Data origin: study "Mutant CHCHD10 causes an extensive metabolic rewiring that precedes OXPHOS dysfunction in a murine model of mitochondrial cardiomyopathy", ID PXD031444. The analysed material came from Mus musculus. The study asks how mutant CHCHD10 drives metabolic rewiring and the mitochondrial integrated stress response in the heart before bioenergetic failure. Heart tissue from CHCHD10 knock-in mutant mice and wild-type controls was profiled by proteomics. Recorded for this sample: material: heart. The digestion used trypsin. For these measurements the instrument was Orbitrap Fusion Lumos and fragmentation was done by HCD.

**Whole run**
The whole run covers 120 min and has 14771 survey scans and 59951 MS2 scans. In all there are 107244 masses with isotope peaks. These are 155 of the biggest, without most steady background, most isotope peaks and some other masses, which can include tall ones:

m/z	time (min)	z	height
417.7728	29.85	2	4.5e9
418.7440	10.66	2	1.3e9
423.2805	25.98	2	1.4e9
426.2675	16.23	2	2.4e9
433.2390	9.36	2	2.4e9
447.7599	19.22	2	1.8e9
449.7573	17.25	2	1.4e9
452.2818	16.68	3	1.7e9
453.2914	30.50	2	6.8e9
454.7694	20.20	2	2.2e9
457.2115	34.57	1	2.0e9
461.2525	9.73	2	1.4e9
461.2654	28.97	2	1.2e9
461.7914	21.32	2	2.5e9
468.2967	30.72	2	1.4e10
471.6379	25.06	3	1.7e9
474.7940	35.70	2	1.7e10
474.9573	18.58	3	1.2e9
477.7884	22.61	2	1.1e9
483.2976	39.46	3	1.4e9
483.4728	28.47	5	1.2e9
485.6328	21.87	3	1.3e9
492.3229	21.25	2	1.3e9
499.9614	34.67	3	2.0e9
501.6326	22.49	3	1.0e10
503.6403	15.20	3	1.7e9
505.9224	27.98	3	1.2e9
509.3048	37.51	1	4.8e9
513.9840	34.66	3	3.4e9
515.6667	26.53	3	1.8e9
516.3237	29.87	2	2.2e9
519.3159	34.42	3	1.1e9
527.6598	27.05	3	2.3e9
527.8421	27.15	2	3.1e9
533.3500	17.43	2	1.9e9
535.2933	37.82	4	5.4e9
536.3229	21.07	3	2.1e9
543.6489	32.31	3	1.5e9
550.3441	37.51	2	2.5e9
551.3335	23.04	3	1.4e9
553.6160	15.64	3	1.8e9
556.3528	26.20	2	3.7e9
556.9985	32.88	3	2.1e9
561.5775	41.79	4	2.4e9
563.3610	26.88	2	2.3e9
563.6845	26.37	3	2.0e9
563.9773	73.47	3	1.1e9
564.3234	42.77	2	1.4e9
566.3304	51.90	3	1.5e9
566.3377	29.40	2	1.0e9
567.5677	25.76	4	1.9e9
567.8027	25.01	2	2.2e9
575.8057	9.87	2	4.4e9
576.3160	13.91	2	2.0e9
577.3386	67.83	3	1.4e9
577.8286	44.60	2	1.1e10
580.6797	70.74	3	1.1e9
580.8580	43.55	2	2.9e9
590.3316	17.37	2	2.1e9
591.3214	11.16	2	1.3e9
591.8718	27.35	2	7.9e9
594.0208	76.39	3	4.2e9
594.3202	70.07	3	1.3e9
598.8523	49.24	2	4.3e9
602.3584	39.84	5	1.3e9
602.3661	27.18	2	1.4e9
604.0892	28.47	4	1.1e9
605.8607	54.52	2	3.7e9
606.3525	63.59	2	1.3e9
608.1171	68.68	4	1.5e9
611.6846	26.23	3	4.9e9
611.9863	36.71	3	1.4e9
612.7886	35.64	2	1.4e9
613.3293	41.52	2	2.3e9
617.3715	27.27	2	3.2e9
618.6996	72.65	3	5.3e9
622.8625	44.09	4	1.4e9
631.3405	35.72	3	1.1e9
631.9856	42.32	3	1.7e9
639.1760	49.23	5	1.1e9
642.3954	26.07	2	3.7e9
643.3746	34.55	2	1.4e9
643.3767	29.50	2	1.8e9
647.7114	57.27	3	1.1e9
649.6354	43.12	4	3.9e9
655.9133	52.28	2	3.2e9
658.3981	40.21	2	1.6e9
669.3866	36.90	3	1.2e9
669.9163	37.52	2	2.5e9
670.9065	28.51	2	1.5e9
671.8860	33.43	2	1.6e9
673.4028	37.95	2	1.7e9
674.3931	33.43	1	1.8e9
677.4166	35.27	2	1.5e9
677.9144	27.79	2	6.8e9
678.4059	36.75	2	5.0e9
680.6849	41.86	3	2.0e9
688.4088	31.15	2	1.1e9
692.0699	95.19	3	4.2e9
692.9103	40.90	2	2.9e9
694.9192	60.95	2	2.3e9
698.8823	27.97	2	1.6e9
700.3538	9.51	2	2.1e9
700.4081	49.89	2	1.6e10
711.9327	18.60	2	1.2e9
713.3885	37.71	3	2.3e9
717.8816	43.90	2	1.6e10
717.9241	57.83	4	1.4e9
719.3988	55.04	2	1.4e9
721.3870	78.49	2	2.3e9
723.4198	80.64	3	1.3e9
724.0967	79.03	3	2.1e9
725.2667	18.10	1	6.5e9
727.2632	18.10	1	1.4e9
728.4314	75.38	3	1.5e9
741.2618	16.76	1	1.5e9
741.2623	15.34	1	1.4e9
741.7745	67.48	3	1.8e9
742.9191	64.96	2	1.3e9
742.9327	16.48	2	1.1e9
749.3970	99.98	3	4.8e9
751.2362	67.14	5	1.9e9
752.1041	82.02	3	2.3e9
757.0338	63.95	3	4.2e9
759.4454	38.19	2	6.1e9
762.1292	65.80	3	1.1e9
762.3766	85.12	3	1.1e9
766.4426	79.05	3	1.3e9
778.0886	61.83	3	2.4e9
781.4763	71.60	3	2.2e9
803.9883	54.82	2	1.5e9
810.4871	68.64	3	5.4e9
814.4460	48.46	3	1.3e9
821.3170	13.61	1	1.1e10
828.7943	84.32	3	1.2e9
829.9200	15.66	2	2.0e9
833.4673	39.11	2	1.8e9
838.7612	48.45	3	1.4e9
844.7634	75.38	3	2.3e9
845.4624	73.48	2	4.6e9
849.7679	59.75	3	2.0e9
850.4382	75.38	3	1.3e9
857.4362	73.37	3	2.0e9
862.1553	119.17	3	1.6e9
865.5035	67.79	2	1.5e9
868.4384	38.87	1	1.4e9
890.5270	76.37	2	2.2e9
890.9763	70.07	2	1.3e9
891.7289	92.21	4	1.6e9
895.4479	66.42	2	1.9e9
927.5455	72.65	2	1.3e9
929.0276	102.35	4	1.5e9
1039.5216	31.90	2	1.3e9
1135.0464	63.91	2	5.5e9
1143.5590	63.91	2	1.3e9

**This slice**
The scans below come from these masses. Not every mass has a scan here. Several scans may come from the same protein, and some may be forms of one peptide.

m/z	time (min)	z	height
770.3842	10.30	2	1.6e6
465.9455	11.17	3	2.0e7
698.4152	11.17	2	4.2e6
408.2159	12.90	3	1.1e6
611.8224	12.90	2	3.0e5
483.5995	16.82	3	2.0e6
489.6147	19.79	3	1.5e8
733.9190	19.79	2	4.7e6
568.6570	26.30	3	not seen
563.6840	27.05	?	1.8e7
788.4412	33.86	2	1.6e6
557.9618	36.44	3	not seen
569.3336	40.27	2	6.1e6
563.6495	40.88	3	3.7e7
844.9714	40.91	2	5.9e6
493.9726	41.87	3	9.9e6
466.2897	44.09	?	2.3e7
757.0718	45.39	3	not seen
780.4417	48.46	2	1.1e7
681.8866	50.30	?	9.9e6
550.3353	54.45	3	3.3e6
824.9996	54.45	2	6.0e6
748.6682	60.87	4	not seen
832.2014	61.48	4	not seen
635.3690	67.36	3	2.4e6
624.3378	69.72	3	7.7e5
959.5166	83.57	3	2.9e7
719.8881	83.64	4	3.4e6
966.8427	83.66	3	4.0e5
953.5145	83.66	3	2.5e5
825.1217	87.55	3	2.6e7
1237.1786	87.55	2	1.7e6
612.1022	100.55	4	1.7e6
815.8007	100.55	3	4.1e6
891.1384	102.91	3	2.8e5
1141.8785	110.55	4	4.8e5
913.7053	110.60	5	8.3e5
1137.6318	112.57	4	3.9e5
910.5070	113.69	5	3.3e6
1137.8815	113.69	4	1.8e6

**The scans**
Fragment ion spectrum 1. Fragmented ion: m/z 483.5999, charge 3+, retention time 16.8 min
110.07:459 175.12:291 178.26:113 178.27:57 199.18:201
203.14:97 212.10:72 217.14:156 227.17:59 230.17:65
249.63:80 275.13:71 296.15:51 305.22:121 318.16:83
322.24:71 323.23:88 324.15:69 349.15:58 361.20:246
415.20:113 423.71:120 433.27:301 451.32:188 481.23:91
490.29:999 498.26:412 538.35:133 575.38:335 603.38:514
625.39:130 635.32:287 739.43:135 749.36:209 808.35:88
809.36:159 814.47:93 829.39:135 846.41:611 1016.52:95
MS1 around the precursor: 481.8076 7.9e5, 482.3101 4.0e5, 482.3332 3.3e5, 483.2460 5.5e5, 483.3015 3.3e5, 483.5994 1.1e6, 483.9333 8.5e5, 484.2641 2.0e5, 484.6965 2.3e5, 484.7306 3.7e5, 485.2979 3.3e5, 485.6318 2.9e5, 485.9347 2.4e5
Candidates:
1) [TMTpro]-QGLPNHHWR, probability 99%
Protein: Myotubularin (Mtm1, Q9Z2C5)
Peak annotations: imm. H at 110.07, y1 at 175.12, int. PN at 212.10, y3++ at 249.63, int. HH at 275.13, int. HW-CO at 296.15, cleaved tag at 305.22, y4++ at 318.16, int. HW at 324.15, y2 at 361.20, y6-NH3++ at 415.20, y6++ at 423.71, b1 at 433.27, y3-NH3 at 481.23, b2 at 490.29, y3 at 498.26, a3 at 575.38, b3 at 603.38, y4 at 635.32, y5 at 749.36, b5 at 814.47, y6-NH3 at 829.39, y6 at 846.41, y8 at 1016.52

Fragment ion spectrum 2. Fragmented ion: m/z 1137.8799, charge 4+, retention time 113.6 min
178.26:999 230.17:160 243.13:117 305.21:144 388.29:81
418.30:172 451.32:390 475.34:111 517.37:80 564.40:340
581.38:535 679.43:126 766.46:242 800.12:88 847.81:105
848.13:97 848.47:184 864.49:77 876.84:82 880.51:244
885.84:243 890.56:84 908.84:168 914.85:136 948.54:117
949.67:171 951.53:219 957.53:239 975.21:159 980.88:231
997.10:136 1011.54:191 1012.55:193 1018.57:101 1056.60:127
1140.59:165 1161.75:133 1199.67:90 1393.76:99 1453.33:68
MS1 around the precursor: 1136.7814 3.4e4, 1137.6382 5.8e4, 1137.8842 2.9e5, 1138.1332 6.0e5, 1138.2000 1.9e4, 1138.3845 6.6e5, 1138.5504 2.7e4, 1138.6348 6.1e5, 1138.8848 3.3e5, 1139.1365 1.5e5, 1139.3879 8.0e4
Candidates:
1) [TMTpro]-IVK[TMTpro]PN[Deamidated]GEK[TMTpro]PDEFESGISQALLELEMNSDLK[TMTpro], probability 98%
Protein: Small ribosomal subunit protein eS7 (Rps7, P62082)
Peak annotations: int. LE at 243.13, cleaved tag at 305.21, b1 at 418.30, y1 at 451.32, b3++ at 475.34, b2 at 517.37, y2 at 564.40, b5++ at 581.38, y3 at 679.43, y4 at 766.46, b15+++ at 847.81, y5 at 880.51, b8++ at 890.56, b3 at 949.67, b19+++ at 980.88, y6 at 1011.54, y6 isotope at 1012.55, b20+++ at 1018.57, y7 at 1140.59, b5 at 1161.75

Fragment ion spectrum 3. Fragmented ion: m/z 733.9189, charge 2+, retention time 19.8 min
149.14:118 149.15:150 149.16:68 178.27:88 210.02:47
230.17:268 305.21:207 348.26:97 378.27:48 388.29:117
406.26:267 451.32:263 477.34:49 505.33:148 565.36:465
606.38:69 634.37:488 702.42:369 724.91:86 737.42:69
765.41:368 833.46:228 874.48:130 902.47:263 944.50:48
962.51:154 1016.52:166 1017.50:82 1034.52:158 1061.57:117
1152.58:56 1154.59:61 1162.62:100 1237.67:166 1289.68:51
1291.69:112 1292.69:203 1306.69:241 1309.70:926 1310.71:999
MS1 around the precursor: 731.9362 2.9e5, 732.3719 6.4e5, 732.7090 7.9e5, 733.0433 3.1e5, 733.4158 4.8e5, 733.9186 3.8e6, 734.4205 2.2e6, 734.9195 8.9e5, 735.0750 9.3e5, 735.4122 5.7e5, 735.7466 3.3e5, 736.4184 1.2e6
Candidates:
1) [TMTpro]-TVEMHNK[TMTpro], probability 99%
Protein: Hexokinase-1 (Hk1, P17710)
Peak annotations: cleaved tag at 305.21, a1 at 378.27, b1 at 406.26, y1 at 451.32, a2 at 477.34, b2 at 505.33, y2 at 565.36, a3 at 606.38, b3 at 634.37, y3 at 702.42, parent-H2O++ at 724.91, a4 at 737.42, b4 at 765.41, y4 at 833.46, a5 at 874.48, b5 at 902.47, y5-H2O at 944.50, y5 at 962.51, b6 at 1016.52, y6 at 1061.57

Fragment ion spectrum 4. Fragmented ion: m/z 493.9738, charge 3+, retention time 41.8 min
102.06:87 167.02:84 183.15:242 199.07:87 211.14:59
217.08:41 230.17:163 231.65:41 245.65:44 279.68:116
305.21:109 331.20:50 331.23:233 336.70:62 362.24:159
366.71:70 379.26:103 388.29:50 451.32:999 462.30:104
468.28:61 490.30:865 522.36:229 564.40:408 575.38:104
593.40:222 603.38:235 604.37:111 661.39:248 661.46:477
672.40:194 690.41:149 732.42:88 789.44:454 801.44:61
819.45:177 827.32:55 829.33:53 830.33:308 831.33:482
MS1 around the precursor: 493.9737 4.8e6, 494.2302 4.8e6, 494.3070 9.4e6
Candidates:
1) [TMTpro]-GQISEPLK[TMTpro], probability 99%
Protein: Hexokinase-1 (Hk1, P17710)
Peak annotations: imm. E at 102.06, int. PL-CO at 183.15, int. SE-H2O at 199.07, int. PL at 211.14, int. SE at 217.08, cleaved tag at 305.21, y3++ at 331.23, b1 at 362.24, y1 at 451.32, a2 at 462.30, b2 at 490.30, y2 at 564.40, a3 at 575.38, b3 at 603.38, y3 at 661.46, b4-H2O at 672.40, b4 at 690.41, b5-H2O at 801.44, b5 at 819.45

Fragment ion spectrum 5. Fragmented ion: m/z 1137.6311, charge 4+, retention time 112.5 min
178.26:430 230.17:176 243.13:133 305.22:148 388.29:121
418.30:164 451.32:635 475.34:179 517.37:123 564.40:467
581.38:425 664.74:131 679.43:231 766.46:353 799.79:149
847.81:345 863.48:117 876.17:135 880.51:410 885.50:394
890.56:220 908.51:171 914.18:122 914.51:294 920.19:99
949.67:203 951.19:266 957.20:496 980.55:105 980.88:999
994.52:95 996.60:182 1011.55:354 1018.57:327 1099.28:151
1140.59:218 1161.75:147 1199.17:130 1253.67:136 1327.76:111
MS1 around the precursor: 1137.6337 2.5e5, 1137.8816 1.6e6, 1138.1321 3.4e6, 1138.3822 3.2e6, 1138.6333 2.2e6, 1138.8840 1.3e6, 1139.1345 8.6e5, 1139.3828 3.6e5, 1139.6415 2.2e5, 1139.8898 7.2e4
Against scan 2, this peptide measures about 1.00 Da lighter. Recurring here: that scan's b3++, y1, y2, y3, y4, y5, y6 and y7. Moved by the same mass, divided by the ion's charge: scan 2's b19+++ to 980.55.
Candidates:
1) [TMTpro]-IVK[TMTpro]PNGEK[TMTpro]PDEFESGISQALLELEMNSDLK[TMTpro], probability 90%
Protein: Small ribosomal subunit protein eS7 (Rps7, P62082)
Peak annotations: cleaved tag at 305.22, b1 at 418.30, y1 at 451.32, b3++ at 475.34, b2 at 517.37, y2 at 564.40, y3 at 679.43, y4 at 766.46, y5-NH3 at 863.48, y5 at 880.51, b17+++ at 914.18, b17+++ isotope at 914.51, b3 at 949.67, b19+++ at 980.55, y6-NH3 at 994.52, y6 at 1011.55, y7 at 1140.59, y8 at 1253.67

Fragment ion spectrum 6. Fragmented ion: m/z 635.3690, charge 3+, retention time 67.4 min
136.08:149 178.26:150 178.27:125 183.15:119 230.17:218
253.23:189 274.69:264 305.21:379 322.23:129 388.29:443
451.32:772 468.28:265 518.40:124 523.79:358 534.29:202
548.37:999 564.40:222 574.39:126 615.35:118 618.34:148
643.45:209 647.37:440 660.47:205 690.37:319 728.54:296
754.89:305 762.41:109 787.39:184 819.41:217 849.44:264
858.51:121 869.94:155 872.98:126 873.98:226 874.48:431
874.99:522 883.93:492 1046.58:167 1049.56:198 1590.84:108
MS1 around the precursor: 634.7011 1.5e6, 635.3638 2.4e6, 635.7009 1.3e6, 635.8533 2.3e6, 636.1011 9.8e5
Candidates:
1) [TMTpro]-VRELEDMYLK[TMTpro], probability 90%
Protein: Switch-associated protein 70 (Swap70, Q6A028)
Peak annotations: imm. Y at 136.08, cleaved tag at 305.21, y1 at 451.32, b6++ at 523.79, y2 at 564.40, y4 at 858.51, b6 at 1046.58

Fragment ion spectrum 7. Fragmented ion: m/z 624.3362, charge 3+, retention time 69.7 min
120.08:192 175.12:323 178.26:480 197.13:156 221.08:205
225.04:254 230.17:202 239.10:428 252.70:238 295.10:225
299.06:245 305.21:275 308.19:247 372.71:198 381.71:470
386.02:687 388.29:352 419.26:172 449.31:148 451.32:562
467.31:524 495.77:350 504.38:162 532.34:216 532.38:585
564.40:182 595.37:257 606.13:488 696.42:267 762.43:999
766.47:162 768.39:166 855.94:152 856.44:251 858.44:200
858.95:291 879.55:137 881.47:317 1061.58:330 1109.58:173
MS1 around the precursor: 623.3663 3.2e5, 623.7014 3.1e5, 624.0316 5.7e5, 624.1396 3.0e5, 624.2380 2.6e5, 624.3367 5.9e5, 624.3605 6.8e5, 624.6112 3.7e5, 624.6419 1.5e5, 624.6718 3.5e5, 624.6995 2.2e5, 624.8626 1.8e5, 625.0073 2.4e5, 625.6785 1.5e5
Candidates:
1) [TMTpro]-RWDLDLTYVTER, probability 90%
Protein: Tensin-2 (Tns2, Q8CGB6)
Peak annotations: y1 at 175.12, cleaved tag at 305.21, b3-H2O++ at 372.71, b3++ at 381.71, b5++ at 495.77, y6 at 768.39, y7 at 881.47, y9 at 1109.58

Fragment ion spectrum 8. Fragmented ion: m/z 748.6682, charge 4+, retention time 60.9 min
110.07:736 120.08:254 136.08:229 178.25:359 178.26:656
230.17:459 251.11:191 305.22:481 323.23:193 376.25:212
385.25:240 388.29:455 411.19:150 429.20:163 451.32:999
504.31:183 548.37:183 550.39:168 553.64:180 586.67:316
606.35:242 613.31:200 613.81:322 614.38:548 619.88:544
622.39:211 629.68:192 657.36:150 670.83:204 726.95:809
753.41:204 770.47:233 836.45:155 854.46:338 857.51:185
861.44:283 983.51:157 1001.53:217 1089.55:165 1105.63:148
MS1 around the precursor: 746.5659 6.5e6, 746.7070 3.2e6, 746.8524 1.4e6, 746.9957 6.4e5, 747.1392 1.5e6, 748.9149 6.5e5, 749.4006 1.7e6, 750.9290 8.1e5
Candidates:
1) [TMTpro]-AQQNN[Deamidated]VEHK[TMTpro]VETFSGVYK[TMTpro], probability 45%
2) [TMTpro]-AQQN[Deamidated]NVEHK[TMTpro]VETFSGVYK[TMTpro], probability 45%
3) [TMTpro]-AQQ[Deamidated]NNVEHK[TMTpro]VETFSGVYK[TMTpro], probability 10%
Positional isomers that this scan does not fully resolve.
Protein: Small ribosomal subunit protein eS7 (Rps7, P62082)
Peak annotations (top candidate): imm. H at 110.07, imm. F at 120.08, imm. Y at 136.08, cleaved tag at 305.22, b1 at 376.25, y1 at 451.32, b2 at 504.31, b9+++ at 553.64, b10+++ at 586.67, b8++ at 613.81, y2 at 614.38, b11+++ at 629.68, y4 at 770.47, y5 at 857.51, b5 at 861.44, b7 at 1089.55, y7 at 1105.63

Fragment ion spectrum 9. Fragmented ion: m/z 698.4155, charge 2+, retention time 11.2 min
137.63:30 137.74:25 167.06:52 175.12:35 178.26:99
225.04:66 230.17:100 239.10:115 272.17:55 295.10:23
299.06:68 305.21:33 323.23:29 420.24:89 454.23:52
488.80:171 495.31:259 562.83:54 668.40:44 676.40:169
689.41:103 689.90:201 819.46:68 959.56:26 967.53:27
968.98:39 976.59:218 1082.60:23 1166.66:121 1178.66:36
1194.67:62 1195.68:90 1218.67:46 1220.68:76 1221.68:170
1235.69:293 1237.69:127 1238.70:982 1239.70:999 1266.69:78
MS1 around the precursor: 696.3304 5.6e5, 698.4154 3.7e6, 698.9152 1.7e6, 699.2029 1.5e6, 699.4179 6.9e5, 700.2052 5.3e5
Candidates:
1) [TMTpro]-DNK[TMTpro]GTPR, probability 95%
Protein: Hexokinase-1 (Hk1, P17710)
Peak annotations: y1 at 175.12, y2 at 272.17, cleaved tag at 305.21, b1 at 420.24, y6++ at 488.80, b5++ at 562.83, parent-H2O++ at 689.41, parent-NH3++ at 689.90, y6-NH3 at 959.56, y6 at 976.59

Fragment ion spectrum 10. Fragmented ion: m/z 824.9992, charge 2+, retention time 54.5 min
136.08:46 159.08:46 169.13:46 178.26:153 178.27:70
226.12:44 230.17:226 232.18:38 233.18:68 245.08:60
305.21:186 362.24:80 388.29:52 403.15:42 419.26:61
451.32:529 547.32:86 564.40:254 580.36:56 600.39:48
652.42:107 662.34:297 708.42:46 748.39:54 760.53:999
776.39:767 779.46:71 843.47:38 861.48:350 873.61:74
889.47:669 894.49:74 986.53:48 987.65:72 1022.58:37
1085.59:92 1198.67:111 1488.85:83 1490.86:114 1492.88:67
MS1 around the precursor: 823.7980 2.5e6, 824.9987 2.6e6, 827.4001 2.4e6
Candidates:
1) [TMTpro]-GGQDNIPVLK[TMTpro], probability 99%
Protein: Sodium/potassium-transporting ATPase subunit alpha-3 (Atp1a3, Q6PIC6)
Peak annotations: cleaved tag at 305.21, b1 at 362.24, b2 at 419.26, y1 at 451.32, b3 at 547.32, y2 at 564.40, b4 at 662.34, a5 at 748.39, y4 at 760.53, b5 at 776.39, a6 at 861.48, y5 at 873.61, b6 at 889.47, b7 at 986.53, y6 at 987.65, b8 at 1085.59, b9 at 1198.67

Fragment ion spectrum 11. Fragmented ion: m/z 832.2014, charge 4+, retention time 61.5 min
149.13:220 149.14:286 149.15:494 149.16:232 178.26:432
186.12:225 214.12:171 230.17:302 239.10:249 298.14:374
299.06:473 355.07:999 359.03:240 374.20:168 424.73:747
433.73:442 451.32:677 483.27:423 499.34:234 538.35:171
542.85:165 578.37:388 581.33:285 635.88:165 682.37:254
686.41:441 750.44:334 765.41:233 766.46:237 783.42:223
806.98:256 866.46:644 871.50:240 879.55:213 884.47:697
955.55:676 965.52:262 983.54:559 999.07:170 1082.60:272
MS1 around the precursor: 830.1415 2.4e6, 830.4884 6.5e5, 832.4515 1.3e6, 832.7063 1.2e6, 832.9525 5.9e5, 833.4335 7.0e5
Candidates:
1) [TMTpro]-EFTTTVVSC[Carbamidomethyl]SPAELQTDASGGK[TMTpro]K[TMTpro], probability 99%
Protein: Alanyl-tRNA editing protein Aarsd1 (Aarsd1, Q3THG9)
Peak annotations: int. PAE at 298.14, y1 at 451.32, y4++ at 499.34, y5++ at 542.85, y6++ at 578.37, b2 at 581.33, y7++ at 635.88, b3 at 682.37, y8++ at 686.41, y9++ at 750.44, b4-H2O at 765.41, b4 at 783.42, y10++ at 806.98, b5-H2O at 866.46, y11++ at 871.50, b5 at 884.47, y13++ at 955.55, b6-H2O at 965.52, b6 at 983.54, y14++ at 999.07, b7 at 1082.60

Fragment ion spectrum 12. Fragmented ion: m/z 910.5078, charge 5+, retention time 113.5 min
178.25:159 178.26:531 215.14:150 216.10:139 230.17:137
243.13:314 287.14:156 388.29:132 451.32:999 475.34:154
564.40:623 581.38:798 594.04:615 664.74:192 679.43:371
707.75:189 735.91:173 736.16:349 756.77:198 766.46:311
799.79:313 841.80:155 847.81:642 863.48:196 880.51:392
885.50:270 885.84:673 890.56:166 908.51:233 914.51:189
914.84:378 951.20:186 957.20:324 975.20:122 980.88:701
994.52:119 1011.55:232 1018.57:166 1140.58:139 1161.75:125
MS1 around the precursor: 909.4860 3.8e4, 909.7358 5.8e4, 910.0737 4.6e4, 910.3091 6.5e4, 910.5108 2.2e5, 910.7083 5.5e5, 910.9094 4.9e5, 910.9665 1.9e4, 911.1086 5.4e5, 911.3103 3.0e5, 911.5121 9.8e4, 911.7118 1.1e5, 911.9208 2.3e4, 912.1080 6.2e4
The same neutral mass as scan 2, in a different charge state and at about the same time. The peaks in common include that scan's b20+++, y1, y2, y3, y4, y5, y6 and y7.
Candidates:
1) [TMTpro]-IVK[TMTpro]PN[Deamidated]GEK[TMTpro]PDEFESGISQALLELEMNSDLK[TMTpro], probability 98%
Protein: Small ribosomal subunit protein eS7 (Rps7, P62082)
Peak annotations: int. LE-CO at 215.14, int. SQ at 216.10, int. LE at 243.13, int. SQA at 287.14, y1 at 451.32, b3++ at 475.34, y2 at 564.40, b5++ at 581.38, b8+++ at 594.04, b10+++ at 664.74, y3 at 679.43, b11+++ at 707.75, b12+++ at 756.77, y4 at 766.46, b13+++ at 799.79, b15+++ at 847.81, y5-NH3 at 863.48, y5 at 880.51, b16+++ at 885.50, b16+++ isotope at 885.84, b8++ at 890.56, b17+++ at 914.51, b17+++ isotope at 914.84, b18+++ at 957.20, b19+++ at 980.88, y6-NH3 at 994.52, y6 at 1011.55, b20+++ at 1018.57, y7 at 1140.58, b5 at 1161.75

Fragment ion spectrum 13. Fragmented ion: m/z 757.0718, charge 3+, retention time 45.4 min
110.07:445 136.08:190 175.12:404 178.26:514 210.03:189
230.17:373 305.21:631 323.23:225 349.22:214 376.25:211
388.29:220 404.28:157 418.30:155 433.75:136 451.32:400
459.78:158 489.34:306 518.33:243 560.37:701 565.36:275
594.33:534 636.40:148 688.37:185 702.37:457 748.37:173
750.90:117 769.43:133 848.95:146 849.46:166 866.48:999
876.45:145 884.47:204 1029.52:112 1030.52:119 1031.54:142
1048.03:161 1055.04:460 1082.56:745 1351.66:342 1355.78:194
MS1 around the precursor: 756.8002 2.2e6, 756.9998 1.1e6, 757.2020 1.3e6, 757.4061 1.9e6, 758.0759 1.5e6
Candidates:
1) [TMTpro]-VNPFRPGDSEPPVAAGAQR, probability 99%
Protein: Zyxin (Zyx, Q62523)
Peak annotations: y1 at 175.12, cleaved tag at 305.21, b1 at 404.28, y9++ at 433.75, b5++ at 459.78, b2 at 518.33, b8++ at 594.33, b10++ at 702.37, b11++ at 750.90, y8 at 769.43, b13++ at 848.95, y9-NH3 at 849.46, y9 at 866.48, y17++ at 876.45, b14++ at 884.47, y11 at 1082.56, y14 at 1351.66

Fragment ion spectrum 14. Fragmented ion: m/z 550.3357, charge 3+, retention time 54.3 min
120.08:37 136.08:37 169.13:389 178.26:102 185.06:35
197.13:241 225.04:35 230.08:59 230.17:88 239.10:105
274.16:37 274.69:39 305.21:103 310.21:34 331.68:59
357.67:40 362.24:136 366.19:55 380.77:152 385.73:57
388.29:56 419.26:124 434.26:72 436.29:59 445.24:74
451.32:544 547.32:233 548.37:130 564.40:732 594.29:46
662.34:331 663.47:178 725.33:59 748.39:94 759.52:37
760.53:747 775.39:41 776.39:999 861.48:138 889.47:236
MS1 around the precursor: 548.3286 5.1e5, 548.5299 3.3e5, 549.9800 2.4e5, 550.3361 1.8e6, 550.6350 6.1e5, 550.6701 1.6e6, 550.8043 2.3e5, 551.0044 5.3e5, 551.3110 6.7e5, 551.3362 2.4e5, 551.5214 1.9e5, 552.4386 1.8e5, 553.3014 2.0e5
The same neutral mass as scan 10, at another charge and at about the same time. Recurring here: that scan's b2, b3, b4, b5, b6, y1, y2 and y4.
Candidates:
1) [TMTpro]-GGQDNIPVLK[TMTpro], probability 99%
Protein: Sodium/potassium-transporting ATPase subunit alpha-3 (Atp1a3, Q6PIC6)
Peak annotations: int. PV-CO at 169.13, int. PV at 197.13, int. DN at 230.08, cleaved tag at 305.21, int. IPV at 310.21, b1 at 362.24, y4++ at 380.77, b2 at 419.26, y1 at 451.32, b3 at 547.32, y2 at 564.40, b4 at 662.34, y3 at 663.47, a5 at 748.39, y4 at 760.53, b5 at 776.39, a6 at 861.48, b6 at 889.47

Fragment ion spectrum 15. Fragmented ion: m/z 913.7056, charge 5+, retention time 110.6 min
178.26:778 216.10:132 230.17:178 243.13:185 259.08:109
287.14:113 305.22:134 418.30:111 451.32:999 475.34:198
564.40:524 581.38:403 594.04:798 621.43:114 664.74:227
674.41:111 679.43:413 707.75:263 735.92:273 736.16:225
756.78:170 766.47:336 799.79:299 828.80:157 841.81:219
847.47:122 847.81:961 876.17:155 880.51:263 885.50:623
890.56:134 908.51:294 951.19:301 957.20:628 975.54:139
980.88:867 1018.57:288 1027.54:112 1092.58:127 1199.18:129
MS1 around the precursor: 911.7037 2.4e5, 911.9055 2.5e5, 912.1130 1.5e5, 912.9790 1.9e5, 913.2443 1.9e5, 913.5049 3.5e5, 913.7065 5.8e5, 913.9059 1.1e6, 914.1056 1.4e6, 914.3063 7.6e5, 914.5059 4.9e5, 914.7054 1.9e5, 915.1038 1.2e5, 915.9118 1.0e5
Against scan 12, this peptide measures about 15.99 Da heavier. Recurring here: scan 12's b18+++, b19+++, b20+++, y1, y2, y3, y4 and y5. Shifted by that mass: that scan's y6 to 1027.54.
Candidates:
1) [TMTpro]-IVK[TMTpro]PN[Deamidated]GEK[TMTpro]PDEFESGISQALLELEM[Oxidation]NSDLK[TMTpro], probability 95%
Protein: Small ribosomal subunit protein eS7 (Rps7, P62082)
Peak annotations: int. SQ at 216.10, int. LE at 243.13, int. SQA at 287.14, cleaved tag at 305.22, b1 at 418.30, y1 at 451.32, b3++ at 475.34, y2 at 564.40, b5++ at 581.38, b8+++ at 594.04, b10+++ at 664.74, b7++ at 674.41, y3 at 679.43, b11+++ at 707.75, b12+++ at 756.78, y4 at 766.47, b13+++ at 799.79, b14+++ at 828.80, b15+++ at 847.81, y5 at 880.51, b16+++ at 885.50, b8++ at 890.56, b18+++ at 957.20, b19+++ at 980.88, b20+++ at 1018.57, y6 at 1027.54, y7-CH4SO at 1092.58, b13++ at 1199.18

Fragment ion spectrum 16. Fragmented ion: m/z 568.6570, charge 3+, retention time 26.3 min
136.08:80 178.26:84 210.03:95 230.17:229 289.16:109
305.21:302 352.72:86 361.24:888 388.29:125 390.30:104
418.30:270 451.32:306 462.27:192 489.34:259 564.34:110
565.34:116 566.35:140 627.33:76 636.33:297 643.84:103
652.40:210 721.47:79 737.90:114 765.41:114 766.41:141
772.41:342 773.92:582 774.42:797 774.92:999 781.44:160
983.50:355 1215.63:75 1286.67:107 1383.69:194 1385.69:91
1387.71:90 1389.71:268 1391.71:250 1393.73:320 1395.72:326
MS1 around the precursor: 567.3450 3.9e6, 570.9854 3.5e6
Candidates:
1) [TMTpro]-LAYESDNRK[TMTpro], probability 99%
Protein: Tetratricopeptide repeat protein 19, mitochondrial (Ttc19, Q8CC21)
Peak annotations: imm. Y at 136.08, cleaved tag at 305.21, y3-NH3++ at 352.72, y3++ at 361.24, a1 at 390.30, b1 at 418.30, y1 at 451.32, y5++ at 462.27, b2 at 489.34, b8++ at 627.33, y8++ at 643.84, b3 at 652.40, y3 at 721.47, b4 at 781.44, b6 at 983.50, y7 at 1215.63, y8 at 1286.67

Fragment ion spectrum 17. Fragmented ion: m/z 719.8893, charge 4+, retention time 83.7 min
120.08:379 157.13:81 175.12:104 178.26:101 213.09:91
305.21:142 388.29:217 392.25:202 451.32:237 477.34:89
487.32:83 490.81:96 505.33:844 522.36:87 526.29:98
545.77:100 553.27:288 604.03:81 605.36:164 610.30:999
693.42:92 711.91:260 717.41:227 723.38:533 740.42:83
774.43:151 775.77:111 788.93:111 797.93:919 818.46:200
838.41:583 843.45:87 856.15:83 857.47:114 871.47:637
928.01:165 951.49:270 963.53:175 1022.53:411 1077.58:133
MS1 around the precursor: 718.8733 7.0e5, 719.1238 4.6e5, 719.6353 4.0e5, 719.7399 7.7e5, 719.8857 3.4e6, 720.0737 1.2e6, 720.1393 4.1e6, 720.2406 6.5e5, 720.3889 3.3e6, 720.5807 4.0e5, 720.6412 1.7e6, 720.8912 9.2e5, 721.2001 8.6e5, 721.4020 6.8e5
Candidates:
1) [TMTpro]-SIPDGSEK[TMTpro]GDFIALDLGGSSFR, probability 99%
Protein: Hexokinase-1 (Hk1, P17710)
Peak annotations: imm. F at 120.08, y1 at 175.12, int. PD at 213.09, cleaved tag at 305.21, b1 at 392.25, a2 at 477.34, b2-H2O at 487.32, b2 at 505.33, y5 at 553.27, int. K[TMTpro]GD at 605.36, y6 at 610.30, b8++ at 711.91, b4 at 717.41, y7 at 723.38, b9++ at 740.42, b5 at 774.43, b10-H2O++ at 788.93, b10++ at 797.93, y8 at 838.41, b6-H2O at 843.45, b11++ at 871.47, b12++ at 928.01, y9 at 951.49, b13++ at 963.53, y10 at 1022.53, b15++ at 1077.58

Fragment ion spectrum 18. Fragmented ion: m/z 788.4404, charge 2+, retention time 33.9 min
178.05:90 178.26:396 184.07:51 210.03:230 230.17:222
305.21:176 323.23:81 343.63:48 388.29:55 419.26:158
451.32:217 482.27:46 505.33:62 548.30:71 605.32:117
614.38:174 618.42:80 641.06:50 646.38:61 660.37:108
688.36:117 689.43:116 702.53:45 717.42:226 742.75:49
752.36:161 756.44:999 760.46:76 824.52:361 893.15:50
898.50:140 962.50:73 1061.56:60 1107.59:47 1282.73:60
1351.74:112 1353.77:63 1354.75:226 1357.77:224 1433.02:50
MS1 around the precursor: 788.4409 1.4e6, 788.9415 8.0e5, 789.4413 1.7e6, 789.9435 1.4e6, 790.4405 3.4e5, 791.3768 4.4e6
Candidates:
1) [TMTpro]-NEGM[Oxidation]PIYK[TMTpro], probability 99%
Protein: DnaJ homolog subfamily A member 4 (Dnaja4, Q9JMC3)
Peak annotations: cleaved tag at 305.21, b1 at 419.26, y1 at 451.32, b2 at 548.30, b3 at 605.32, y2 at 614.38, b4-CH4SO at 688.36, b4 at 752.36, parent-CH4SO++ at 756.44, y4 at 824.52, b6-CH4SO at 898.50, b6 at 962.50, b7-CH4SO at 1061.56

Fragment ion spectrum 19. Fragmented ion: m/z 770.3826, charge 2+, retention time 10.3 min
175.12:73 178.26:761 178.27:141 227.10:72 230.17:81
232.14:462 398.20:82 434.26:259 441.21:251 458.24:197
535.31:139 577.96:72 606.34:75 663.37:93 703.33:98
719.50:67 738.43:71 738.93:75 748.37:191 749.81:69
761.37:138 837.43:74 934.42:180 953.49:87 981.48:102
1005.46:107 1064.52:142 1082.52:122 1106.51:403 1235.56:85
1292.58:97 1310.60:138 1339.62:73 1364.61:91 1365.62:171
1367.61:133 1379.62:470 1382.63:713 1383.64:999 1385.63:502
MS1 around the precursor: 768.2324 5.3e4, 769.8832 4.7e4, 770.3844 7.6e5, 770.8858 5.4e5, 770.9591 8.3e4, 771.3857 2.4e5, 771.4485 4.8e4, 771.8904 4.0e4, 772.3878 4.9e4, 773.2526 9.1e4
Candidates:
1) [TMTpro]-ETAGSSGSTPEGR, probability 99%
Protein: Spermatogenesis-defective protein 39 homolog (Vipas39, Q8BGQ1)
Peak annotations: y1 at 175.12, y2 at 232.14, b1 at 434.26, y4-NH3 at 441.21, y4 at 458.24, b2 at 535.31, b3 at 606.34, b4 at 663.37, y7 at 703.33, parent-H2O++ at 761.37, b6 at 837.43, y10 at 934.42, a8 at 953.49, b8 at 981.48, y11 at 1005.46, b9-H2O at 1064.52, b9 at 1082.52, y12 at 1106.51

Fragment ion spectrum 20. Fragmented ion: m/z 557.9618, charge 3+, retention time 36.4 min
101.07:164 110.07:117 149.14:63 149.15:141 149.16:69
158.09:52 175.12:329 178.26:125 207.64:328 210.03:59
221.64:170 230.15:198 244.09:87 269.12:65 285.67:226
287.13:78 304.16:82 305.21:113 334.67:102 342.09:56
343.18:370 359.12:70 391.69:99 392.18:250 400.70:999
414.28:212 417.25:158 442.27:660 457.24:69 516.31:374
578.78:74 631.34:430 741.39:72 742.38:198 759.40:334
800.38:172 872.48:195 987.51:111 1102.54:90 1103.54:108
Candidates:
1) [TMTpro]-HQDDLQDVIER, probability 99%
Protein: Deoxyribonuclease TATDN1 (Tatdn1, Q6P8M1)
Peak annotations: imm. Q at 101.07, imm. H at 110.07, y1-NH3 at 158.09, y1 at 175.12, b1++ at 221.64, int. QD at 244.09, b2++ at 285.67, y2-NH3 at 287.13, y2 at 304.16, cleaved tag at 305.21, b3-NH3++ at 334.67, b3++ at 343.18, int. QDD at 359.12, b4-H2O++ at 391.69, b4-NH3++ at 392.18, b4++ at 400.70, a1 at 414.28, y3 at 417.25, b1 at 442.27, b5++ at 457.24, y4 at 516.31, b7++ at 578.78, y5 at 631.34, y6-H2O at 741.39, y6-NH3 at 742.38, y6 at 759.40, b4 at 800.38, y7 at 872.48, y8 at 987.51, y9 at 1102.54, y9 isotope at 1103.54

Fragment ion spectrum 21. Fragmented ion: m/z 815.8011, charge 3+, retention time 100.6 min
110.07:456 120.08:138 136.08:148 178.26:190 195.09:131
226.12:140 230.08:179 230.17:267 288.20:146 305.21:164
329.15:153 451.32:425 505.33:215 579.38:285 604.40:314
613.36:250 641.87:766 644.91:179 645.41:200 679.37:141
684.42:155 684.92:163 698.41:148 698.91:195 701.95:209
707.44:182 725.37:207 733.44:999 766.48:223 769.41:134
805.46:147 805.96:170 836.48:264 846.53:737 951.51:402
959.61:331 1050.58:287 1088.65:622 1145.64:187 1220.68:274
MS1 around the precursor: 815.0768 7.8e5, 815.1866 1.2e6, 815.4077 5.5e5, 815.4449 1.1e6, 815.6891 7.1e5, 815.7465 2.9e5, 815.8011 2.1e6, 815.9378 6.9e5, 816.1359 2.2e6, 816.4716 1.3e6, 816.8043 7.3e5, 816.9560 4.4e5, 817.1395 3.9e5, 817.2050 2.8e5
Candidates:
1) [TMTpro]-SLVEIIEHGLVDEQQK[TMTpro], probability 99%
Protein: Splicing factor 3B subunit 1 (Sf3b1, Q99NB9)
Peak annotations: imm. H at 110.07, int. HG at 195.09, cleaved tag at 305.21, y1 at 451.32, b2 at 505.33, y2 at 579.38, b3 at 604.40, b8++ at 613.36, b9++ at 641.87, y9++ at 679.37, b10++ at 698.41, b10++ isotope at 698.91, y3 at 707.44, b4 at 733.44, b12++ at 805.46, b12++ isotope at 805.96, y4 at 836.48, b5 at 846.53, y5 at 951.51, b6 at 959.61, y6 at 1050.58, b7 at 1088.65, y7-H2O at 1145.64, y8 at 1220.68

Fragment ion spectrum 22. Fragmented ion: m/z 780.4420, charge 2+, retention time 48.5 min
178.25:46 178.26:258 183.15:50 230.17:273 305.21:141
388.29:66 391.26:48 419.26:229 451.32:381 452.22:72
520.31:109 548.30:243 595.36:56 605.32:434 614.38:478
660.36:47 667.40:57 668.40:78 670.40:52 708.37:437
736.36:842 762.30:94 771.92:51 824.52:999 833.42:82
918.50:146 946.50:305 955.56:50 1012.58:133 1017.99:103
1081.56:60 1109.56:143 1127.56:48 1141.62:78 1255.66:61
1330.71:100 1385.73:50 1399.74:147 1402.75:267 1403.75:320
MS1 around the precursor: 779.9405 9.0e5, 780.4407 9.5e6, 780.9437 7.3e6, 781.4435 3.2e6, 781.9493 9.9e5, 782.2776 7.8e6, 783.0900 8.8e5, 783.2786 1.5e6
Against scan 18, the neutral mass is about 16.00 Da lighter. Recurring here: scan 18's b1, b2, b3, y1, y2 and y4. Moved by the same mass: scan 18's b4 to 736.36, b6 to 946.50.
Candidates:
1) [TMTpro]-NEGMPIYK[TMTpro], probability 99%
Protein: DnaJ homolog subfamily A member 4 (Dnaja4, Q9JMC3)
Peak annotations: cleaved tag at 305.21, a1 at 391.26, b1 at 419.26, y1 at 451.32, a2 at 520.31, b2 at 548.30, b3 at 605.32, y2 at 614.38, a4 at 708.37, b4 at 736.36, parent-NH3++ at 771.92, y4 at 824.52, b5 at 833.42, a6 at 918.50, b6 at 946.50, y5 at 955.56, y6 at 1012.58, a7 at 1081.56, b7 at 1109.56, y7 at 1141.62

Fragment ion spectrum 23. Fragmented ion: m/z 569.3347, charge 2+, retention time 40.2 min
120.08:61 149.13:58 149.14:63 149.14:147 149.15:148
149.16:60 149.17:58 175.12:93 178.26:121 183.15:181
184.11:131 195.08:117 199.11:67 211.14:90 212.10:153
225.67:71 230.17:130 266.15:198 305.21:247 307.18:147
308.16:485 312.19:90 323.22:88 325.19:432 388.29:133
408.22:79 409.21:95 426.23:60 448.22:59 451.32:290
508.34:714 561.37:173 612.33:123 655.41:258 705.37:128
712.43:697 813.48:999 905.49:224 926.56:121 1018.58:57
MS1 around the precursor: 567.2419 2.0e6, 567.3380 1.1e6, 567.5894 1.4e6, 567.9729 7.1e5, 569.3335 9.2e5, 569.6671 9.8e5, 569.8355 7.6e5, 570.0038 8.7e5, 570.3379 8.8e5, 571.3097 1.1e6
Candidates:
1) NPITGFGK[TMTpro], probability 99%
Protein: Four and a half LIM domains protein 1 (Fhl1, P97447)
Peak annotations: imm. F at 120.08, int. PI-CO at 183.15, a2 at 184.11, b2-NH3 at 195.08, int. PI at 211.14, b2 at 212.10, cleaved tag at 305.21, b3-H2O at 307.18, b3-NH3 at 308.16, int. PIT at 312.19, b3 at 325.19, b4-H2O at 408.22, b4-NH3 at 409.21, b4 at 426.23, y1 at 451.32, y2 at 508.34, y3 at 655.41, y4 at 712.43, y5 at 813.48, y6 at 926.56

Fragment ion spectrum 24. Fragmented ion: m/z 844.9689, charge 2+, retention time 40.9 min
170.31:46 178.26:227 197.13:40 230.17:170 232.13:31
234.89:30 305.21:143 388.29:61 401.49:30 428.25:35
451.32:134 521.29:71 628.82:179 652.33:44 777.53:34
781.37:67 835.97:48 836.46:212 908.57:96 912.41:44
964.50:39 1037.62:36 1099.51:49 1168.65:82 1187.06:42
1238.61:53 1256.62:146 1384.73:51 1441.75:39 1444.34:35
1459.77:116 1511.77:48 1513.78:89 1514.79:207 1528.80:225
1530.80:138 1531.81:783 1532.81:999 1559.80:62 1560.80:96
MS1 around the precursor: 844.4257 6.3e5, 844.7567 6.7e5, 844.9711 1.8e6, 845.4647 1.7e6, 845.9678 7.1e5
Candidates:
1) [TMTpro]-SEMEMGLRK[TMTpro], probability 99%
Protein: Hexokinase-1 (Hk1, P17710)
Peak annotations: cleaved tag at 305.21, y1 at 451.32, b2 at 521.29, b3 at 652.33, y4 at 777.53, b4 at 781.37, parent-H2O++ at 835.97, parent-NH3++ at 836.46, y5 at 908.57, b5 at 912.41, y6 at 1037.62, y7 at 1168.65, b8 at 1238.61

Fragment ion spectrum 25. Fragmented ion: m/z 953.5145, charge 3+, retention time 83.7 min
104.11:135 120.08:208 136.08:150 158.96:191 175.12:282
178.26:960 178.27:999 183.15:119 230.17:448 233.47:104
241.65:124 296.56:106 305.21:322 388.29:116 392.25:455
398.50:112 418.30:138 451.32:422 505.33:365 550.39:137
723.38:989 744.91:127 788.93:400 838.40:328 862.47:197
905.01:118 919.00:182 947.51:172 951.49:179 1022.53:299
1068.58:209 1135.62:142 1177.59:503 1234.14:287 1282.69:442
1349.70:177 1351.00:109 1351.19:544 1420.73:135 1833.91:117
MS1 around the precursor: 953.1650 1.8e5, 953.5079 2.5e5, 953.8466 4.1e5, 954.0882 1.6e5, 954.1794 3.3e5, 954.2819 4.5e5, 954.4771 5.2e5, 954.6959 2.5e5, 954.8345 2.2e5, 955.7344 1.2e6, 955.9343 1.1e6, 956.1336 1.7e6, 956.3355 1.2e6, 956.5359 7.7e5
Candidates:
1) [TMTpro]-SIPD[Dehydrated]GSEK[TMTpro]GDFIALDLGGSSFR, probability 10%
2) [TMTpro]-SIPDGSEK[TMTpro]GD[Dehydrated]FIALDLGGSSFR, probability 10%
3) [TMTpro]-SIPDGSE[Dehydrated]K[TMTpro]GDFIALDLGGSSFR, probability 10%
4) [TMTpro]-SIPDGS[Dehydrated]EK[TMTpro]GDFIALDLGGSSFR, probability 5%
Positional isomers that this scan does not fully resolve.
Protein: Hexokinase-1 (Hk1, P17710), if the peptide is right
Peak annotations (top candidate): imm. F at 120.08, y1 at 175.12, cleaved tag at 305.21, b1 at 392.25, b2 at 505.33, y7 at 723.38, b10++ at 788.93, y8 at 838.40, b11++ at 862.47, b12++ at 919.00, parent-H2O+++ at 947.51, y9 at 951.49, y10 at 1022.53, b15++ at 1068.58, y11 at 1135.62, y20++ at 1177.59, y21++ at 1234.14, y12 at 1282.69

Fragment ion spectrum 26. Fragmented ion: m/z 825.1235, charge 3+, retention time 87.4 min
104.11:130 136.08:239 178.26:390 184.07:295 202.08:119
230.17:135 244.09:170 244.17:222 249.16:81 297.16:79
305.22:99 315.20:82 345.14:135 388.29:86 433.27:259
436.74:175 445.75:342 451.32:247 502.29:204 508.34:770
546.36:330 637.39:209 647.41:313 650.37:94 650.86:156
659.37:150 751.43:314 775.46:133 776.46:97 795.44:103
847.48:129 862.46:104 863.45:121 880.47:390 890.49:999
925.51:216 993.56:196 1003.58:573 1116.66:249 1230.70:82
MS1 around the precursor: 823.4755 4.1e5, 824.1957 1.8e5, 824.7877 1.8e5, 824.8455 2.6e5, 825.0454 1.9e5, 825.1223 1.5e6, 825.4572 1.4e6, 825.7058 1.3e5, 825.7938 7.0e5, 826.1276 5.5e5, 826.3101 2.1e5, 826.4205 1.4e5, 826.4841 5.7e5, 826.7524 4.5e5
Candidates:
1) [TMTpro]-QLTQDLLNSYIENEGK[TMTpro], probability 99%
Protein: Heat shock 70 kDa protein 4L (Hspa4l, P48722)
Peak annotations: imm. Y at 136.08, int. NS-H2O at 184.07, int. NS at 202.08, int. QD at 244.09, cleaved tag at 305.22, int. TQD at 345.14, b1 at 433.27, y1 at 451.32, y2 at 508.34, b2 at 546.36, y3 at 637.39, b3 at 647.41, y4 at 751.43, b4 at 775.46, y5-H2O at 862.46, y5-NH3 at 863.45, y5 at 880.47, b5 at 890.49, y6 at 993.56, b6 at 1003.58, b7 at 1116.66, b8 at 1230.70

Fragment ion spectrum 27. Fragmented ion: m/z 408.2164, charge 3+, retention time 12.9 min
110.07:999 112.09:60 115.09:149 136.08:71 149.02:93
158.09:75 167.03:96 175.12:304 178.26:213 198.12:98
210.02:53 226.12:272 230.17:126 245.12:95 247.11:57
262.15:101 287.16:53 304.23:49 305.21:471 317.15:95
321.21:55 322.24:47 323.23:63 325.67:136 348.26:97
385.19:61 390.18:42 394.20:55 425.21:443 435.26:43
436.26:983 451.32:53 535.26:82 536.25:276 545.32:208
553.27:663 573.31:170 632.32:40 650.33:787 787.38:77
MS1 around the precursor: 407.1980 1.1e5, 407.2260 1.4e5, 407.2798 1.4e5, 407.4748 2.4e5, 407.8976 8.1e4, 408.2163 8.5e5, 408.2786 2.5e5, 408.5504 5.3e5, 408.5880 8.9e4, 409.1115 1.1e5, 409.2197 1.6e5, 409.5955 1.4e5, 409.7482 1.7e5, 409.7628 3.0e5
Candidates:
1) [TMTpro]-MHPQYSR, probability 99%
Protein: Hexokinase-1 (Hk1, P17710)
Peak annotations: imm. H at 110.07, imm. R-NH3 at 112.09, imm. Y at 136.08, y1-NH3 at 158.09, y1 at 175.12, int. PQ-CO at 198.12, int. PQ at 226.12, y2-NH3 at 245.12, y2 at 262.15, b2++ at 287.16, cleaved tag at 305.21, y5-NH3++ at 317.15, y5++ at 325.67, y6-H2O++ at 385.19, y6++ at 394.20, y3 at 425.21, b1 at 436.26, y4-H2O at 535.26, y4-NH3 at 536.25, a2 at 545.32, y4 at 553.27, b2 at 573.31, y5-H2O at 632.32, y5 at 650.33, y6 at 787.38

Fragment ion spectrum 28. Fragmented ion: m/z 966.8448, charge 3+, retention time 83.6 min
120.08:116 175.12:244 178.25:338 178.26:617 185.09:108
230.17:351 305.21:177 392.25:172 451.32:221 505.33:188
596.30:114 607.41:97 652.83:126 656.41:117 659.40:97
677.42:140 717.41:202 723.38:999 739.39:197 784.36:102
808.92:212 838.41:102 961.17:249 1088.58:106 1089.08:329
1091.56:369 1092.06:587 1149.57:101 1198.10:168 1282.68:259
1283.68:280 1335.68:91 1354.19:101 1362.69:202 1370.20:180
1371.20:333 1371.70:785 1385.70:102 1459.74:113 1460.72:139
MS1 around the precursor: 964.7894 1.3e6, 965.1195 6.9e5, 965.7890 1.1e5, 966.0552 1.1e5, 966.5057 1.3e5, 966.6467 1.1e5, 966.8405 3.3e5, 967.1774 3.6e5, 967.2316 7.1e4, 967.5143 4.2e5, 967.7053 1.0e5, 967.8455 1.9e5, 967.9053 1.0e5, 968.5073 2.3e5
Candidates:
1) [TMTpro]-SIPDGSEK[TMTpro]GDFIALDLGGSSFR with a sodium ion in place of a proton (+21.982 Da) (unlocalised), probability 40%
Protein: Hexokinase-1 (Hk1, P17710), if the peptide is right
Peak annotations: imm. F at 120.08, y1 at 175.12, cleaved tag at 305.21, b1 at 392.25, b2 at 505.33, b4 at 717.41, y7 at 723.38, b10++ at 808.92, y8 at 838.41, parent-NH3+++ at 961.17, b15++ at 1088.58, y18++ at 1091.56, y18++ isotope at 1092.06, y12 at 1282.68, y12 isotope at 1283.68, b21-NH3++ at 1354.19

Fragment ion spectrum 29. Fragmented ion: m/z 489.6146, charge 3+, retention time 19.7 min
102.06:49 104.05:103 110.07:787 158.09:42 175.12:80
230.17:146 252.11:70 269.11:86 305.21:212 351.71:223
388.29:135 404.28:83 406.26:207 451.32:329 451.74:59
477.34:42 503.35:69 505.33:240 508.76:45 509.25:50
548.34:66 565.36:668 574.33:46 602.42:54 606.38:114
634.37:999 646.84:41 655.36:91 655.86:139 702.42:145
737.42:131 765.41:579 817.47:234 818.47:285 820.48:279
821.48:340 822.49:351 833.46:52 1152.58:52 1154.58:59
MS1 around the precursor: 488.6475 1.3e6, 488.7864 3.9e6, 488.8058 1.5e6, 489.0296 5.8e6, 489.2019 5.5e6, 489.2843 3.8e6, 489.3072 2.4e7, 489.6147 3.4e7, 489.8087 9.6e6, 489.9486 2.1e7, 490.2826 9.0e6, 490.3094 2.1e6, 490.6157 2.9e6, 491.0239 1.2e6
Same neutral mass as scan 3, in a different charge state and at about the same time. The peaks in common include that scan's b1, b2, b3, b4, y1, y2, y3 and y4.
Candidates:
1) [TMTpro]-TVEMHNK[TMTpro], probability 99%
Protein: Hexokinase-1 (Hk1, P17710)
Peak annotations: imm. E at 102.06, imm. M at 104.05, imm. H at 110.07, int. HN at 252.11, int. MH at 269.11, cleaved tag at 305.21, y3++ at 351.71, b1 at 406.26, y1 at 451.32, b5++ at 451.74, a2 at 477.34, b2 at 505.33, b6++ at 508.76, y2-NH3 at 548.34, y2 at 565.36, a3 at 606.38, b3 at 634.37, y3 at 702.42, a4 at 737.42, b4 at 765.41, y4 at 833.46

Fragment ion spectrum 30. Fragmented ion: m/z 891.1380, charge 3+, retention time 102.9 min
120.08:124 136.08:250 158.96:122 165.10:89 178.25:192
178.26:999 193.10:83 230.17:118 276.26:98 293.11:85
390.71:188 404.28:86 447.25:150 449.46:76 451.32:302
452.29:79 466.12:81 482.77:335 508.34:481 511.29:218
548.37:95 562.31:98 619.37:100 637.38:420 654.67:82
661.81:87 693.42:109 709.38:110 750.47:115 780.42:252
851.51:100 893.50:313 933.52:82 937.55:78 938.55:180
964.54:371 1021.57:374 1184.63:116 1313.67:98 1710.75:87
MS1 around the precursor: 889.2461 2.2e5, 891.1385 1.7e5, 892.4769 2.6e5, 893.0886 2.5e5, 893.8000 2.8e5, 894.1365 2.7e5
Candidates:
1) [TMTpro]-QEFALAGYEFC[Carbamidomethyl]ISTLEGK[TMTpro], probability 99%
Protein: Tetratricopeptide repeat protein 19, mitochondrial (Ttc19, Q8CC21)
Peak annotations: imm. F at 120.08, imm. Y at 136.08, int. YE at 293.11, y1 at 451.32, y2 at 508.34, b2 at 562.31, y3-H2O at 619.37, y3 at 637.38, b3 at 709.38, y4 at 750.47, b4 at 780.42, y5 at 851.51, b5 at 893.50, y6 at 938.55, b6 at 964.54, b7 at 1021.57, b8 at 1184.63, b9 at 1313.67

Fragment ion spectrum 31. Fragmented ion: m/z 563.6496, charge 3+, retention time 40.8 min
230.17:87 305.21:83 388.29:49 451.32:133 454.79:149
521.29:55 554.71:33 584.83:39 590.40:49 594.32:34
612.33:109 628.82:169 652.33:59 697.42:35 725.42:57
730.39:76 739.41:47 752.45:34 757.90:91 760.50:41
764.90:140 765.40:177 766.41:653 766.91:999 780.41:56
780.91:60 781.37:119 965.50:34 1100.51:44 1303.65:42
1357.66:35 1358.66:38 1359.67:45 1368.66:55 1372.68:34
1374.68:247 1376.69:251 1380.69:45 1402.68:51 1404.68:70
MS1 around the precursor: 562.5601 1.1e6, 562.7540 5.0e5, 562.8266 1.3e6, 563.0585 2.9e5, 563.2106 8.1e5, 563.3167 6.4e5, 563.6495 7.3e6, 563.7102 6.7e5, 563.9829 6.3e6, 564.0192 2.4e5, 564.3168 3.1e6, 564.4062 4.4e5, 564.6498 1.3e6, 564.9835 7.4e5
Same neutral mass as scan 24, at another charge and at about the same time. Shared peaks include scan 24's b2, b3, b4 and y1.
Candidates:
1) [TMTpro]-SEMEMGLRK[TMTpro], probability 90%
Protein: Hexokinase-1 (Hk1, P17710)
Peak annotations: cleaved tag at 305.21, y1 at 451.32, y5++ at 454.79, b2 at 521.29, y7++ at 584.83, y2-NH3 at 590.40, b3 at 652.33, y4-NH3 at 760.50, b4 at 781.37
Likely co-fragmented peptide: [TMTpro]-GYSIPEC[Carbamidomethyl]QK[TMTpro], charge 3, m/z 563.98; its peaks: b3 at 612.33, b4 at 725.42, y3 at 739.41, y5 at 965.50

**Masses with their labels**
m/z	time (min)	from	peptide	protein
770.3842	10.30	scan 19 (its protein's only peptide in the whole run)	[TMTpro]-ETAGSSGSTPEGR	Vipas39 (rests on one peptide)
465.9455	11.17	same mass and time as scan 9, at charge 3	[TMTpro]-DNK[TMTpro]GTPR	Hk1
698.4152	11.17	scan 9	[TMTpro]-DNK[TMTpro]GTPR	Hk1
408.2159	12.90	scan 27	[TMTpro]-MHPQYSR	Hk1
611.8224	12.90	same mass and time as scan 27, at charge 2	[TMTpro]-MHPQYSR	Hk1
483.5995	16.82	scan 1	[TMTpro]-QGLPNHHWR	Mtm1
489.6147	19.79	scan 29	[TMTpro]-TVEMHNK[TMTpro]	Hk1
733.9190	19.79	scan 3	[TMTpro]-TVEMHNK[TMTpro]	Hk1
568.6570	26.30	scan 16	[TMTpro]-LAYESDNRK[TMTpro]	Ttc19
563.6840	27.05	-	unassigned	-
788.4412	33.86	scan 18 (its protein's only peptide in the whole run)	[TMTpro]-NEGM[Oxidation]PIYK[TMTpro]	Dnaja4 (rests on one peptide)
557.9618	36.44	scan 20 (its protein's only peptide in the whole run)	[TMTpro]-HQDDLQDVIER	Tatdn1 (rests on one peptide)
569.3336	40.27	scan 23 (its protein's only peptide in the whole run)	NPITGFGK[TMTpro]	Fhl1 (rests on one peptide)
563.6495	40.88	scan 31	[TMTpro]-SEMEMGLRK[TMTpro]	Hk1
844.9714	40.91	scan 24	[TMTpro]-SEMEMGLRK[TMTpro]	Hk1
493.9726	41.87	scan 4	[TMTpro]-GQISEPLK[TMTpro]	Hk1
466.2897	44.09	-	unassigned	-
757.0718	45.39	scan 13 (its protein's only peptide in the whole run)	[TMTpro]-VNPFRPGDSEPPVAAGAQR	Zyx (rests on one peptide)
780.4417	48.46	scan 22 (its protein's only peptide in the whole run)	[TMTpro]-NEGMPIYK[TMTpro]	Dnaja4 (rests on one peptide)
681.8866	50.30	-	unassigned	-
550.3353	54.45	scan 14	[TMTpro]-GGQDNIPVLK[TMTpro]	Atp1a3
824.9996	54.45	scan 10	[TMTpro]-GGQDNIPVLK[TMTpro]	Atp1a3
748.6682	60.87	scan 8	[TMTpro]-AQQNN[Deamidated]VEHK[TMTpro]VETFSGVYK[TMTpro] (site uncertain)	Rps7
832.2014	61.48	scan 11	[TMTpro]-EFTTTVVSC[Carbamidomethyl]SPAELQTDASGGK[TMTpro]K[TMTpro]	Aarsd1
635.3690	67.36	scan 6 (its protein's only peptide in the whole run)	[TMTpro]-VRELEDMYLK[TMTpro]	Swap70 (rests on one peptide)
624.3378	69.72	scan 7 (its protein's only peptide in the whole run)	[TMTpro]-RWDLDLTYVTER	Tns2 (rests on one peptide)
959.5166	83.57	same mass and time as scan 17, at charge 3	[TMTpro]-SIPDGSEK[TMTpro]GDFIALDLGGSSFR	Hk1
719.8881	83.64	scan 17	[TMTpro]-SIPDGSEK[TMTpro]GDFIALDLGGSSFR	Hk1
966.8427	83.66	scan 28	[TMTpro]-SIPDGSEK[TMTpro]GDFIALDLGGSSFR plus a sodium ion in place of a proton (+21.982 Da), site not determined (only a guess)	Hk1, if the peptide is right
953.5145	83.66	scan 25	[TMTpro]-SIPD[Dehydrated]GSEK[TMTpro]GDFIALDLGGSSFR (only a guess)	Hk1, if the peptide is right
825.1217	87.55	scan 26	[TMTpro]-QLTQDLLNSYIENEGK[TMTpro]	Hspa4l
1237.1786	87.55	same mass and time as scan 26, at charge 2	[TMTpro]-QLTQDLLNSYIENEGK[TMTpro]	Hspa4l
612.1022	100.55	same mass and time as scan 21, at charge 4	[TMTpro]-SLVEIIEHGLVDEQQK[TMTpro]	Sf3b1
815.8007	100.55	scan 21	[TMTpro]-SLVEIIEHGLVDEQQK[TMTpro]	Sf3b1
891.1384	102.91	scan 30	[TMTpro]-QEFALAGYEFC[Carbamidomethyl]ISTLEGK[TMTpro]	Ttc19
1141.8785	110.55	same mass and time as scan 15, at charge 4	[TMTpro]-IVK[TMTpro]PN[Deamidated]GEK[TMTpro]PDEFESGISQALLELEM[Oxidation]NSDLK[TMTpro]	Rps7
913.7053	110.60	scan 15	[TMTpro]-IVK[TMTpro]PN[Deamidated]GEK[TMTpro]PDEFESGISQALLELEM[Oxidation]NSDLK[TMTpro]	Rps7
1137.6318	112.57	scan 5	[TMTpro]-IVK[TMTpro]PNGEK[TMTpro]PDEFESGISQALLELEMNSDLK[TMTpro]	Rps7
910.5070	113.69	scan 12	[TMTpro]-IVK[TMTpro]PN[Deamidated]GEK[TMTpro]PDEFESGISQALLELEMNSDLK[TMTpro]	Rps7
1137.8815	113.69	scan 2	[TMTpro]-IVK[TMTpro]PN[Deamidated]GEK[TMTpro]PDEFESGISQALLELEMNSDLK[TMTpro]	Rps7

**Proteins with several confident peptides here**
- Scans 2, 5, 8, 12 and 15: 2 peptides of Small ribosomal subunit protein eS7 (Rps7, P62082). These scans cover residues 8-37 and 161-178 of its 194 residues.
- Scans 3, 4, 9, 17, 24, 27, 29 and 31: 6 peptides of Hexokinase-1 (Hk1, P17710). These scans cover residues 126-147, 455-461, 475-481, 549-557, 608-614 and 826-833 of its 974 residues. Scans 25 and 28 may belong here too.
- Scans 16 and 30: 2 peptides of Tetratricopeptide repeat protein 19, mitochondrial (Ttc19, Q8CC21). These scans cover residues 116-124 and 186-203 of its 365 residues.